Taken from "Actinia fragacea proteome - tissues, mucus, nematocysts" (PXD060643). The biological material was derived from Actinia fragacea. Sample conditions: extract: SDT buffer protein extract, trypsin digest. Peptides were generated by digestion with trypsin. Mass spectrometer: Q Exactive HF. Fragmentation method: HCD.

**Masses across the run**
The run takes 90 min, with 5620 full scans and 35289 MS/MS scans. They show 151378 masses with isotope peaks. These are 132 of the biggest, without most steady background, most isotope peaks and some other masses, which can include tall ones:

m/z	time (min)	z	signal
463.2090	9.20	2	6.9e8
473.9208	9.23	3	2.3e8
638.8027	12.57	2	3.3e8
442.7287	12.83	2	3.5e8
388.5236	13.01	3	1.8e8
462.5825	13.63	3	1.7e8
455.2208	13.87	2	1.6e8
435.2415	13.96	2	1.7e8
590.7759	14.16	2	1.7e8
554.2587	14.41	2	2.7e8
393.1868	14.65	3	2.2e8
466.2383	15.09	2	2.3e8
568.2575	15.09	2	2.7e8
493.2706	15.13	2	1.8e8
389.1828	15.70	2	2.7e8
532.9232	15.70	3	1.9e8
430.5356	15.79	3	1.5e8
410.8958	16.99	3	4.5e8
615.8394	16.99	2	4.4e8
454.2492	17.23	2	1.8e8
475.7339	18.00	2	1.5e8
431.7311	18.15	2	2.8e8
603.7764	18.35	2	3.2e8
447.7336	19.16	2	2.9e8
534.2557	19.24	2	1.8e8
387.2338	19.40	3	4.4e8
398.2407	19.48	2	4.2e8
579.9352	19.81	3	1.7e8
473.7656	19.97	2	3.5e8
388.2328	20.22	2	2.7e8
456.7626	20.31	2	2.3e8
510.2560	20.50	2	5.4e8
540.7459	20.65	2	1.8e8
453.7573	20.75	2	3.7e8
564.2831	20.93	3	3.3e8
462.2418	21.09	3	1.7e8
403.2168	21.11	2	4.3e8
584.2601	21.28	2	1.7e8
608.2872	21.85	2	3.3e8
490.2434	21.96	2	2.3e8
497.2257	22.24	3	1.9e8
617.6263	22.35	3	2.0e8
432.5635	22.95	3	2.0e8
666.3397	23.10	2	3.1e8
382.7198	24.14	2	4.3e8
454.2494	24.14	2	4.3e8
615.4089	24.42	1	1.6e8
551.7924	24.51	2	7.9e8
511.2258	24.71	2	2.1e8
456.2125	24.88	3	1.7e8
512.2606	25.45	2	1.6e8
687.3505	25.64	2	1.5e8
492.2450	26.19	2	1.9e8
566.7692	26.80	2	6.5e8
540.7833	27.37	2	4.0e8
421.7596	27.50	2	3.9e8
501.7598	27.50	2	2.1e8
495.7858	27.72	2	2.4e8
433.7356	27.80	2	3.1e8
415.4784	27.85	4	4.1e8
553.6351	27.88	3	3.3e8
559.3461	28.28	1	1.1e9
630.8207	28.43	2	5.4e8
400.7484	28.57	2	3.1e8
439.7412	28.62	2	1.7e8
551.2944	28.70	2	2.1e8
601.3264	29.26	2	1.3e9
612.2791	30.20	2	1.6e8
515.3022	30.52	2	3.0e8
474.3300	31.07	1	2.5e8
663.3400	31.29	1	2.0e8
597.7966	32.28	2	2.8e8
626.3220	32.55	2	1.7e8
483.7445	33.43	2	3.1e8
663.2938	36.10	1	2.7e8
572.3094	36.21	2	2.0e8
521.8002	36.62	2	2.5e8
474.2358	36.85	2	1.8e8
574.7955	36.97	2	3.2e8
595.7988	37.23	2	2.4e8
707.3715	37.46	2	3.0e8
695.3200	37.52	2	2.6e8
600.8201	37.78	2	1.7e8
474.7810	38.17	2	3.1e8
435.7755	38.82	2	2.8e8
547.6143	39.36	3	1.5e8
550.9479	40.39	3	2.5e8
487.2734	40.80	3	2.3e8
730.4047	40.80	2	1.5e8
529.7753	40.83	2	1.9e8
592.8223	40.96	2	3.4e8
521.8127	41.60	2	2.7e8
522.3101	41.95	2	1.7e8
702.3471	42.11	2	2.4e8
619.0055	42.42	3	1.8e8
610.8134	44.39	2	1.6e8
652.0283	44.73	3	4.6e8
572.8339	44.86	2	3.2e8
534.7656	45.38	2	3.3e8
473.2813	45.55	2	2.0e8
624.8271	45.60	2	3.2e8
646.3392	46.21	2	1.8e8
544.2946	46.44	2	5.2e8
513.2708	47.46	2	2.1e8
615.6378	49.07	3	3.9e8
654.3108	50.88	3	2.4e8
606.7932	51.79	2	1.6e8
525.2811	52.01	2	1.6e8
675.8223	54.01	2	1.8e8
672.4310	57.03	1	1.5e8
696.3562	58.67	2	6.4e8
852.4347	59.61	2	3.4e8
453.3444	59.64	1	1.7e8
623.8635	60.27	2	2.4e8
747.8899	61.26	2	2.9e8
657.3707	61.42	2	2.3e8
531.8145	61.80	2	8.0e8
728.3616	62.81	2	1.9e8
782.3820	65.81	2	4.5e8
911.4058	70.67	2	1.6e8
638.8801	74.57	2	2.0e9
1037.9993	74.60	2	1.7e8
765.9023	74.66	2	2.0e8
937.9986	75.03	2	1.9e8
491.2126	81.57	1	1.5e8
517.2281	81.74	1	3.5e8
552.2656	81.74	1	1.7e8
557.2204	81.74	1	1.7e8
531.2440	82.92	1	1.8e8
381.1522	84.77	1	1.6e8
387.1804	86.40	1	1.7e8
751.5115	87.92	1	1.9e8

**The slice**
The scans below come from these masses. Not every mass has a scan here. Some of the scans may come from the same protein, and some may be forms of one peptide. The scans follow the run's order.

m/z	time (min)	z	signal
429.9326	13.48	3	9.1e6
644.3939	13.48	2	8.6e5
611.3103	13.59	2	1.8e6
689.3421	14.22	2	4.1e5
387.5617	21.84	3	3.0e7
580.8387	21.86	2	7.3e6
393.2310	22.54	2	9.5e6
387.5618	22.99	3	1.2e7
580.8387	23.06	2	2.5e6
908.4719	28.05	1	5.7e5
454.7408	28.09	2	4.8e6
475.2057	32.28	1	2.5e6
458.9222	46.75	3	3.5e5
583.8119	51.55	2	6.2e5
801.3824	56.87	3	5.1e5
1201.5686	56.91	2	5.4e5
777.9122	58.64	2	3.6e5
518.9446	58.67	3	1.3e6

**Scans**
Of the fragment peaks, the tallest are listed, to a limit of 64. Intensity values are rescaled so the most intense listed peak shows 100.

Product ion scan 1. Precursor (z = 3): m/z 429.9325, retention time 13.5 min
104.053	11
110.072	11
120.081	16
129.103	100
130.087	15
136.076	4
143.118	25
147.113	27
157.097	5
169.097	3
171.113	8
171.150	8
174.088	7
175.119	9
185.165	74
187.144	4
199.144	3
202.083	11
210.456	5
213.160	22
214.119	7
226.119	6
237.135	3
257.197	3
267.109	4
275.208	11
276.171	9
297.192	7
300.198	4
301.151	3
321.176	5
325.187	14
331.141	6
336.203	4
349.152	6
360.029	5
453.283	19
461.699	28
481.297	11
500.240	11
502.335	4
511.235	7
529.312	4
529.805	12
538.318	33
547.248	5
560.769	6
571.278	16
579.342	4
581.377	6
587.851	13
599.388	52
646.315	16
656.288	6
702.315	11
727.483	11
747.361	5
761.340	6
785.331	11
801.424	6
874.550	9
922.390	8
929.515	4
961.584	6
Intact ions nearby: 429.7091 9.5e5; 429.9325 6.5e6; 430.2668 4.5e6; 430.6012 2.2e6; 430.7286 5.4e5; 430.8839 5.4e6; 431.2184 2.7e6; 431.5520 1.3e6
Peak identities:
129.10: y1-H2O+
185.17: a2+
599.39: y6+
538.32: y10++
147.11: y1+
213.16: b2+
453.28: int PGAVK
120.08: Imm-F
130.09: y1-NH3+
325.19: int PGAV
587.85: y11++
529.81: y10-NH3++
275.21: y2+
481.30: y9++
202.08: int NS
727.48: y7+
276.17: int FK
874.55: y8+
174.09: int NS-CO
214.12: int VN
226.12: int PGA
331.14: int NSF-H2O
349.15: int NSF
961.58: y9+
529.31: y10-H2O++
579.34: y11-NH3++
502.34: y5+
300.20: y6++
301.15: int VNS
257.20: y2-H2O+
Leading candidate: IVNSFKPGAVKK (high)
Source protein: Myophilin-like isoform X1 (LOC116302598, A0A6P8IMJ4, Actinia tenebrosa)
Further peaks fit a co-eluting peptide: AVVVHEYGDSSK (3+, m/z 430.88): b2+ 171.11, y3+ 321.18, y6+ 656.29, y7+ 785.33, y8+ 922.39

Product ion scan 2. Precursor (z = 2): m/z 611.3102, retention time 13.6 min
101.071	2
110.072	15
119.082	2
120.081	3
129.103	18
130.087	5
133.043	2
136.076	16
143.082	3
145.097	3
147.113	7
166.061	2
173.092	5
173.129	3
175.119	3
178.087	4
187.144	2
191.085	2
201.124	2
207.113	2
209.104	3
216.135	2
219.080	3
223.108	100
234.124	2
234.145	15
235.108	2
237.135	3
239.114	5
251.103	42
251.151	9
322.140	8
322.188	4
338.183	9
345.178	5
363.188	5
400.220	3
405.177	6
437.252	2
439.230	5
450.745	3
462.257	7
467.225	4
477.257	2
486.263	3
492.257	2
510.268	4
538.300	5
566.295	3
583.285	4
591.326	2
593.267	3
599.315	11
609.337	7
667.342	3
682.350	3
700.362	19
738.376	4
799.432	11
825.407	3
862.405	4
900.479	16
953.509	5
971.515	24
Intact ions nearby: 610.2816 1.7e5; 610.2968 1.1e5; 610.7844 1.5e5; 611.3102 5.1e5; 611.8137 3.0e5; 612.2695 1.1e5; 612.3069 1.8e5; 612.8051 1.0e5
Peak identities:
223.11: a2+
251.10: b2+
971.52: y9+
700.36: y6+
129.10: y1-H2O+
136.08: Imm-Y
900.48: y8+
234.15: y2+
110.07: Imm-H
799.43: y7+
599.32: y5+
338.18: int VTH
322.14: b3+
147.11: y1+
462.26: y4+
405.18: b4-H2O+
173.09: int AT
345.18: y3-H2O+
130.09: y1-NH3+
953.51: y9-H2O+
239.11: int TH
439.23: int TVTH
363.19: y3+
467.23: int THVE
237.14: int HV
450.75: y8++
486.26: y9++
173.13: int TV-CO
682.35: y6-H2O+
400.22: y7++
145.10: int AT-CO
477.26: y9-H2O++
216.14: y2-H2O+
437.25: int VTHV
201.12: int TV
235.11: int YA
207.11: int YA-CO
Leading candidate: SYATVTHVESK (high)
Source protein: Tight junction protein ZO-1-like isoform X1 (LOC116307187, A0A6P8J083, Actinia tenebrosa)

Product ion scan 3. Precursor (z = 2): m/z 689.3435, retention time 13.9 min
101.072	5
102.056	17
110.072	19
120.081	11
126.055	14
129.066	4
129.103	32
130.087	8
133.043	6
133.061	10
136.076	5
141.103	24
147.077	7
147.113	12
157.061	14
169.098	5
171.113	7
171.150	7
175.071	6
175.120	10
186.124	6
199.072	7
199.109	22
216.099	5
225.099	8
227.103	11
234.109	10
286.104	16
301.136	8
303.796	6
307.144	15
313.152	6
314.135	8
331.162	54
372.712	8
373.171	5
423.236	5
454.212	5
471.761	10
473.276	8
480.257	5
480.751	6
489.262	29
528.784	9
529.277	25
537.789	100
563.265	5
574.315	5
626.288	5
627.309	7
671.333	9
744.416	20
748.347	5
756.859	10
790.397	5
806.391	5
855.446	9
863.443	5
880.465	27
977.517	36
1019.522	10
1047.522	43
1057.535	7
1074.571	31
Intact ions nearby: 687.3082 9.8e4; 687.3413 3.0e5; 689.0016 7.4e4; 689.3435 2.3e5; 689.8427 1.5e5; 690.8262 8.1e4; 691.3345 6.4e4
Peak identities:
537.79: y10++
331.16: y3+
1047.52: b10+
977.52: y9+
1074.57: y10+
489.26: y9++
880.47: y8+
529.28: y10-NH3++
141.10: int PA-CO
199.11: int PT
102.06: Imm-E
286.10: b3-H2O+
157.06: b2-H2O+
227.10: int EP
234.11: y2+
133.06: y1+
1019.52: a10+
528.78: y10-H2O++
314.14: y3-NH3+
1057.54: y10-NH3+
627.31: y6+
147.08: a2+
171.11: int PT-CO
175.07: b2+
480.75: y9-NH3++
313.15: y3-H2O+
863.44: y8-NH3+
101.07: Imm-Q
169.10: int PA
216.10: y2-H2O+
480.26: y9-H2O++
Leading candidate: SSEPPPRPAQPTN (high)
Source protein: Tight junction protein ZO-1-like isoform X1 (LOC116307187, A0A6P8J083, Actinia tenebrosa)

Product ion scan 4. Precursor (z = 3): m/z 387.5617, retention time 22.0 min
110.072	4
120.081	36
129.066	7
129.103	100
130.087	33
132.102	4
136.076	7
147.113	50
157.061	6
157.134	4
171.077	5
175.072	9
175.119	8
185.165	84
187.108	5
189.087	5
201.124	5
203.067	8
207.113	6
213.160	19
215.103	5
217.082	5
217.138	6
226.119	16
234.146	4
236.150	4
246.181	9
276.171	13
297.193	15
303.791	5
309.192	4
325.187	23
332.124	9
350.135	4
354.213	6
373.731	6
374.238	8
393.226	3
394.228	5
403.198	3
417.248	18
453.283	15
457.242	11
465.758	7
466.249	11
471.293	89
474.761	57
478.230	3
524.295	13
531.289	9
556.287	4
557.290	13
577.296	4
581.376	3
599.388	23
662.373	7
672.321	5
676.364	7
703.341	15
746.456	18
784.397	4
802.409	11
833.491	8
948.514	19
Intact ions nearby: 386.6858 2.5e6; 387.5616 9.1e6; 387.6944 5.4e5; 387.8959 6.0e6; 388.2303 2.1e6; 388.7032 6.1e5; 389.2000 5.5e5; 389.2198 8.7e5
Against scan 1, the neutral mass is about 127.11 Da lighter. Shared peaks include scan 1's b2+ and y1+. Moved by the same mass, divided by the ion's charge: scan 1's y10++ to 474.76 (y9++ here), y11++ to 524.30 (y10++ here).
Peak identities:
129.10: y1-H2O+
471.29: y5+
185.17: a2+
474.76: y9++
147.11: y1+
120.08: Imm-F
130.09: y1-NH3+
325.19: int PGAV
599.39: y6+
213.16: b2+
948.51: y9+
417.25: y8++
746.46: y7+
226.12: int PGA
276.17: int FK
524.30: y10++
466.25: y9-NH3++
246.18: y2+
175.07: int N[+0.9840]S-CO
332.12: int N[+0.9840]SF-H2O
203.07: int N[+0.9840]S
833.49: y8+
374.24: y4+
465.76: y9-H2O++
129.07: int GA
373.73: y7++
354.21: int KPGA
187.11: int VN[+0.9840]-CO
215.10: int VN[+0.9840]
350.14: int N[+0.9840]SF
236.15: y5++
478.23: int N[+0.9840]SFK
Leading candidate: IVN[+0.9840]SFKPGAVK (high)
Source protein: Myophilin-like isoform X1 (LOC116302598, A0A6P8IMJ4, Actinia tenebrosa)

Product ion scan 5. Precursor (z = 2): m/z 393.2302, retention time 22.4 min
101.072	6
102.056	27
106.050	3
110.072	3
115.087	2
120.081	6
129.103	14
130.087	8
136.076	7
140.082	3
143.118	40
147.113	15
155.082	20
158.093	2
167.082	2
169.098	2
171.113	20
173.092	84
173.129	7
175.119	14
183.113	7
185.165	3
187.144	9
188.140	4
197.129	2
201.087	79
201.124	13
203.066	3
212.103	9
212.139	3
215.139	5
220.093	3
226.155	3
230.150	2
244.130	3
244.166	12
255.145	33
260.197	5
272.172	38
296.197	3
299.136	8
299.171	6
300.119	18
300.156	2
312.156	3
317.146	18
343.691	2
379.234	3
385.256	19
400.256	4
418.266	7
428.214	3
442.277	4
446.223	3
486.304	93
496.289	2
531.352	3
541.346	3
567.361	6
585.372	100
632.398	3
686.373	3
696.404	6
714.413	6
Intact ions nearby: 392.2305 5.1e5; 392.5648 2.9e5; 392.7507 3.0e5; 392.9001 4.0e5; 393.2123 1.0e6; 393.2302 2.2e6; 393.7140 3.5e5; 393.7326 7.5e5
Peak identities:
585.37: y5+
486.30: y4+
173.09: a2+
201.09: b2+
272.17: y2+
255.15: y2-NH3+
102.06: Imm-E
385.26: y3+
175.12: y1+
201.12: int VT
187.14: int TI-CO
183.11: int VT-H2O
173.13: int VT-CO
696.40: y6-H2O+
714.41: y6+
567.36: y5-H2O+
215.14: int TI
158.09: y1-NH3+
197.13: int TI-H2O
300.16: b3+
Leading candidate: AEVTIPR (high)
Source protein: Tight junction protein ZO-1-like isoform X1 (LOC116307187, A0A6P8J083, Actinia tenebrosa)
Further peaks fit a co-eluting peptide: KDTTVTIGTLK (3+, m/z 392.90): y1+ 147.11, b2+ 244.13, y2+ 260.20, y4+ 418.27, b4+ 446.22, y5+ 531.35, y6+ 632.40

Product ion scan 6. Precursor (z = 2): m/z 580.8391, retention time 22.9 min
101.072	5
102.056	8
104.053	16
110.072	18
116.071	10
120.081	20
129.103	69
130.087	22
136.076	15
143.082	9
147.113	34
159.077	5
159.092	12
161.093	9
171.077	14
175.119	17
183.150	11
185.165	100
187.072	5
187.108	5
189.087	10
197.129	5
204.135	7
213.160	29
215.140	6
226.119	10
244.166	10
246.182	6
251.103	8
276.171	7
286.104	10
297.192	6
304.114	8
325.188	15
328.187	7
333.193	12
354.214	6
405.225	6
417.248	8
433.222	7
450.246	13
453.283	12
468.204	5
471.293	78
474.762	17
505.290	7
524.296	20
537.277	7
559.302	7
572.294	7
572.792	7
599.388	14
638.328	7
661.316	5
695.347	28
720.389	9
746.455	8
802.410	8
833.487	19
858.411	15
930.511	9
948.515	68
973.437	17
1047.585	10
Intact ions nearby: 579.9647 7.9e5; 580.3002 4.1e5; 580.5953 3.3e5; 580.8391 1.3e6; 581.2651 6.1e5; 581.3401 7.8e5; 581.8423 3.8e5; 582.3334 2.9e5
Same neutral mass as scan 4, in a different charge state. Shared peaks include that scan's y5+, y6+, y7+, y8+, y8++, y9+, y9++ and y10++.
Peak identities:
185.17: a2+
471.29: y5+
129.10: y1-H2O+
948.52: y9+
147.11: y1+
213.16: b2+
130.09: y1-NH3+
120.08: Imm-F
524.30: y10++
833.49: y8+
474.76: y9++
325.19: int PGAV
599.39: y6+
226.12: int PGA
1047.59: y10+
930.51: y9-H2O+
417.25: y8++
746.46: y7+
328.19: b3+
276.17: int FK
354.21: int KPGA
246.18: y2+
Leading candidate: IVN[+0.9840]SFKPGAVK (high)
Source protein: Myophilin-like isoform X1 (LOC116302598, A0A6P8IMJ4, Actinia tenebrosa)

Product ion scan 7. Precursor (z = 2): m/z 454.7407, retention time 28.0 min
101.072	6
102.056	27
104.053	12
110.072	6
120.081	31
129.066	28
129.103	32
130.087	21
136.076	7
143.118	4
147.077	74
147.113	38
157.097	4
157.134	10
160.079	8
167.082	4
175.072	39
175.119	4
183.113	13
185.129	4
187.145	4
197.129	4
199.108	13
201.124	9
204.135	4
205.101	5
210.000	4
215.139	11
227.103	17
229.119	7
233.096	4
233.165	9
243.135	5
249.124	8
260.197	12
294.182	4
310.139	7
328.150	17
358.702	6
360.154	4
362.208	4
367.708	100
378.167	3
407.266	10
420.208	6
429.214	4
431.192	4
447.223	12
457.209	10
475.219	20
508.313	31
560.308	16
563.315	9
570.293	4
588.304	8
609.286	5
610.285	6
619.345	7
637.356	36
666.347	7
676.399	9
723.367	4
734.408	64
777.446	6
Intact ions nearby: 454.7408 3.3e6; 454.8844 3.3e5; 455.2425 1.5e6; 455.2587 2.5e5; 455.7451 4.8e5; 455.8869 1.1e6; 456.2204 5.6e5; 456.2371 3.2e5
Peak identities:
367.71: y6++
147.08: a2+
734.41: y6+
175.07: b2+
147.11: y1+
637.36: y5+
129.10: y1-H2O+
508.31: y4+
120.08: Imm-F
102.06: Imm-E
130.09: y1-NH3+
475.22: int PETF
328.15: int PET
227.10: int PE
199.11: int PE-CO
260.20: y2+
407.27: y3+
588.30: int PETFL
249.12: int TF
619.35: y5-H2O+
310.14: int PET-H2O
358.70: y6-H2O++
360.15: int ETF-H2O
362.21: int TFL
378.17: int ETF
Leading candidate: SSPETFLK (high)
Source protein: Ubiquitin carboxyl-terminal hydrolase (LOC116287341, A0A6P8H347, Actinia tenebrosa)

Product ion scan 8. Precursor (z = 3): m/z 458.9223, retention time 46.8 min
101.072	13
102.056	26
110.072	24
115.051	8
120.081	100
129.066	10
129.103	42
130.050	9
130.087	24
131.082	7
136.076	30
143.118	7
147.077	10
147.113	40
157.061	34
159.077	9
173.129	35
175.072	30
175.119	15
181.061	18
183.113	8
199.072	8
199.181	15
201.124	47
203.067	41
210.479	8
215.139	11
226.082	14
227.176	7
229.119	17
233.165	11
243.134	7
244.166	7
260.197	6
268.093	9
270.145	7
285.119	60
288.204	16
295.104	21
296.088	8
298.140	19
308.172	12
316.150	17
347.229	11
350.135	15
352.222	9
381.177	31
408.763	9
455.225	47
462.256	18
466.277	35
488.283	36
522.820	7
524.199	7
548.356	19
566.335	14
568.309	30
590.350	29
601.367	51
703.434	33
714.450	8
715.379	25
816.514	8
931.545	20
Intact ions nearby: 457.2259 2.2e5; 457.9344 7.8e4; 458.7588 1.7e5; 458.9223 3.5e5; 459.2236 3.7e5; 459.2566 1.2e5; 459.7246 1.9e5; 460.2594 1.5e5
Peak identities:
129.10: y1-H2O+
147.11: y1+
466.28: y8++
703.43: y6+
590.35: y5+
102.06: a1+
130.09: y1-NH3+
931.55: y8+
298.14: int SLD-H2O
462.26: y4+
316.15: int SLD
226.08: b2-H2O+
566.34: y10++
347.23: y3+
408.76: y7++
352.22: y6++
816.51: y7+
522.82: y9++
260.20: y2+
Leading candidate: ENSLDIIKDSIK (high)
Source protein: UPF0587 protein v1g245604-like (LOC116302787, A0A6P8INC1, Actinia tenebrosa)

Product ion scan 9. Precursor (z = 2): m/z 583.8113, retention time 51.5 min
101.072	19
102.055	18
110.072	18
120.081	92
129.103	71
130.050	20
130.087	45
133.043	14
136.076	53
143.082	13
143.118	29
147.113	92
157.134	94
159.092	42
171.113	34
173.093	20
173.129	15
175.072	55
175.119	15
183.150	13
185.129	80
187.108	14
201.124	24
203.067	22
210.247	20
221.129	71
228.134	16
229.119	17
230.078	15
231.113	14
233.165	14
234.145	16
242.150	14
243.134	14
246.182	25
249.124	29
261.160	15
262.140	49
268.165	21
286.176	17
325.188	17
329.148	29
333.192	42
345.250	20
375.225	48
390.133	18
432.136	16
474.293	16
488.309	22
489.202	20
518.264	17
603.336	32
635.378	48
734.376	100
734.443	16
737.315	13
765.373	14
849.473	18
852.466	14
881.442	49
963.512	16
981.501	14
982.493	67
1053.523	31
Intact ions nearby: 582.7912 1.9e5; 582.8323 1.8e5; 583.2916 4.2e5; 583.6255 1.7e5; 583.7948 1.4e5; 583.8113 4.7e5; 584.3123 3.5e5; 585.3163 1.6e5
Peak identities:
734.38: y6+
157.13: a2+
120.08: Imm-F
147.11: y1+
185.13: b2+
129.10: y1-H2O+
221.13: int TF-CO
982.49: y8+
881.44: y7+
130.09: y1-NH3+
603.34: y5+
1053.52: y9+
249.12: int TF
246.18: y2+
201.12: int EV-CO
268.17: b3-H2O+
173.09: int AT
345.25: y3+
489.20: int MEEV
102.06: Imm-E
390.13: int MEE
518.26: y9-H2O++
286.18: b3+
229.12: int EV
474.29: y4+
231.11: int TF-H2O
Leading candidate: LATFMEEVVK (high)
Source protein: 4a-hydroxytetrahydrobiopterin dehydratase (LOC116287585, A0A6P8H3V6, Actinia tenebrosa)

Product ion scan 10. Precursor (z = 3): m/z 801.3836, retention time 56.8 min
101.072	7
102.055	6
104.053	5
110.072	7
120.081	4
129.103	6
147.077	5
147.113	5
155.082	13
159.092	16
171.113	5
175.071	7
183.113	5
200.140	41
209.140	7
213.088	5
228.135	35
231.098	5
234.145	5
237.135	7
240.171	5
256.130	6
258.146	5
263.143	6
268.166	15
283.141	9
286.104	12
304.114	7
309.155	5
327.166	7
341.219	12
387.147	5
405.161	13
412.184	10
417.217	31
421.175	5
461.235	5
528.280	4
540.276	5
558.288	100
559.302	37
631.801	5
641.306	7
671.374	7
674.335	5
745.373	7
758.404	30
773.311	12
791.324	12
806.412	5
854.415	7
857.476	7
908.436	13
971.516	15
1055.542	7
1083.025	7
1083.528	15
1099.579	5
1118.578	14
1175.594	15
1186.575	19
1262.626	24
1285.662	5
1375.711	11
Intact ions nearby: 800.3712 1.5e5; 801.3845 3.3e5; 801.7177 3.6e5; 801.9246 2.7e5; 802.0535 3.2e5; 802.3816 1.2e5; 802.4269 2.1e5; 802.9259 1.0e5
Peak identities:
558.29: y5+
758.40: y7+
159.09: Imm-W
268.17: int IPG
971.52: y9+
405.16: b4+
791.32: b8+
773.31: b8-H2O+
286.10: b3-H2O+
412.18: int PGQE
283.14: int PGQ
101.07: Imm-Q
327.17: int PTQ
175.07: b2+
304.11: b3+
671.37: y6+
857.48: y8+
641.31: int PTQWQ
129.10: y1-H2O+
256.13: int PTG
102.06: Imm-E
387.15: b4-H2O+
540.28: y5-H2O+
806.41: y14++
104.05: Imm-M
1285.66: y11+
147.11: y1+
258.15: y2-H2O+
461.24: y4+
309.16: int PTQ-H2O
1099.58: y10+
147.08: a2+
Leading candidate: SSETPTGMPTQWQNVSIPGQEK (high)
Source protein: Tight junction protein ZO-1-like isoform X1 (LOC116307187, A0A6P8J083, Actinia tenebrosa)

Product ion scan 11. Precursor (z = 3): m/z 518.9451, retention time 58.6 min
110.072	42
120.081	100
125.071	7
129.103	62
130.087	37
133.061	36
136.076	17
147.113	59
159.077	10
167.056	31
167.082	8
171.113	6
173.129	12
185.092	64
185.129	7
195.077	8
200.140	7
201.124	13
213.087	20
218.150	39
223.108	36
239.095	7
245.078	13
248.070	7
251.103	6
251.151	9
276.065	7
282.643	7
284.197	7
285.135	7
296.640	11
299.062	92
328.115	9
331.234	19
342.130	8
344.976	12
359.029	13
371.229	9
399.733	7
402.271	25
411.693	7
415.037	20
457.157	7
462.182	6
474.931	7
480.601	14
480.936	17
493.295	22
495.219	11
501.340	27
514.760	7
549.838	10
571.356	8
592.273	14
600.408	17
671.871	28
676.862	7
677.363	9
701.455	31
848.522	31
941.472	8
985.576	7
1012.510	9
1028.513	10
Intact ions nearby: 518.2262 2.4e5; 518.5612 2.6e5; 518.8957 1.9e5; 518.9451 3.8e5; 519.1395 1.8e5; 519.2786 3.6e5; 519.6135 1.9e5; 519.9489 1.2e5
Peak identities:
120.08: Imm-F
185.09: a2+
129.10: y1-H2O+
147.11: y1+
110.07: Imm-H
218.15: y2+
130.09: y1-NH3+
701.46: y7+
848.52: y8+
671.87: y12++
501.34: y5+
402.27: y4+
493.30: y9++
213.09: b2+
331.23: y3+
600.41: y6+
480.94: y13+++ 13C
592.27: int PDELH
480.60: y13+++
245.08: int DE
201.12: y2-NH3+
495.22: int DELH
549.84: y10++
371.23: int TVVA
251.15: int LH
328.12: b3+
195.08: b2-H2O+
342.13: int PDE
284.20: int VAL
985.58: y9+
200.14: y2-H2O+
457.16: b4+
285.14: int HF
185.13: int AL
171.11: int VA
Leading candidate: DPDELHFTVVALAK (high)
Source protein: Ubiquitin carboxyl-terminal hydrolase (LOC116287341, A0A6P8H347, Actinia tenebrosa)

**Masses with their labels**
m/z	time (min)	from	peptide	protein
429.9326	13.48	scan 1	IVNSFKPGAVKK	Myophilin-like isoform X1 (A0A6P8IMJ4)
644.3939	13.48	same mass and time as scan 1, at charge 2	IVNSFKPGAVKK	Myophilin-like isoform X1 (A0A6P8IMJ4)
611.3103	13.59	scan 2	SYATVTHVESK	Tight junction protein ZO-1-like isoform X1 (A0A6P8J083)
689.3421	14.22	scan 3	SSEPPPRPAQPTN	Tight junction protein ZO-1-like isoform X1 (A0A6P8J083)
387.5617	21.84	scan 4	IVN[+0.9840]SFKPGAVK	Myophilin-like isoform X1 (A0A6P8IMJ4)
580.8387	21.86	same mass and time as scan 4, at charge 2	IVN[+0.9840]SFKPGAVK	Myophilin-like isoform X1 (A0A6P8IMJ4)
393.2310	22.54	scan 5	AEVTIPR	Tight junction protein ZO-1-like isoform X1 (A0A6P8J083)
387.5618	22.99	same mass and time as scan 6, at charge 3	IVN[+0.9840]SFKPGAVK	Myophilin-like isoform X1 (A0A6P8IMJ4)
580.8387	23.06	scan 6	IVN[+0.9840]SFKPGAVK	Myophilin-like isoform X1 (A0A6P8IMJ4)
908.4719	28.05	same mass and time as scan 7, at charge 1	SSPETFLK	Ubiquitin carboxyl-terminal hydrolase (A0A6P8H347)
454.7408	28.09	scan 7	SSPETFLK	Ubiquitin carboxyl-terminal hydrolase (A0A6P8H347)
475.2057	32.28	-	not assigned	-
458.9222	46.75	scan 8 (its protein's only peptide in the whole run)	ENSLDIIKDSIK	UPF0587 protein v1g245604-like (A0A6P8INC1) (rests on one peptide)
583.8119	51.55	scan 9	LATFMEEVVK	4a-hydroxytetrahydrobiopterin dehydratase (A0A6P8H3V6)
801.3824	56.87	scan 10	SSETPTGMPTQWQNVSIPGQEK	Tight junction protein ZO-1-like isoform X1 (A0A6P8J083)
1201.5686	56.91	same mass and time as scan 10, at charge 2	SSETPTGMPTQWQNVSIPGQEK	Tight junction protein ZO-1-like isoform X1 (A0A6P8J083)
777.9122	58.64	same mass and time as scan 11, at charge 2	DPDELHFTVVALAK	Ubiquitin carboxyl-terminal hydrolase (A0A6P8H347)
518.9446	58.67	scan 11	DPDELHFTVVALAK	Ubiquitin carboxyl-terminal hydrolase (A0A6P8H347)

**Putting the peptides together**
- Scans 1, 4 and 6: 2 peptides of Myophilin-like isoform X1 (LOC116302598, A0A6P8IMJ4, Actinia tenebrosa). These scans cover residues 68-79 of its 171 residues.
- Scans 2, 3, 5 and 10: 4 peptides of Tight junction protein ZO-1-like isoform X1 (LOC116307187, A0A6P8J083, Actinia tenebrosa). These scans cover residues 1390-1400, 1445-1451, 1480-1492 and 1650-1671 of its 1685 residues.
- Scans 7 and 11: 2 peptides of Ubiquitin carboxyl-terminal hydrolase (LOC116287341, A0A6P8H347, Actinia tenebrosa). These scans cover residues 196-203 and 216-229 of its 230 residues.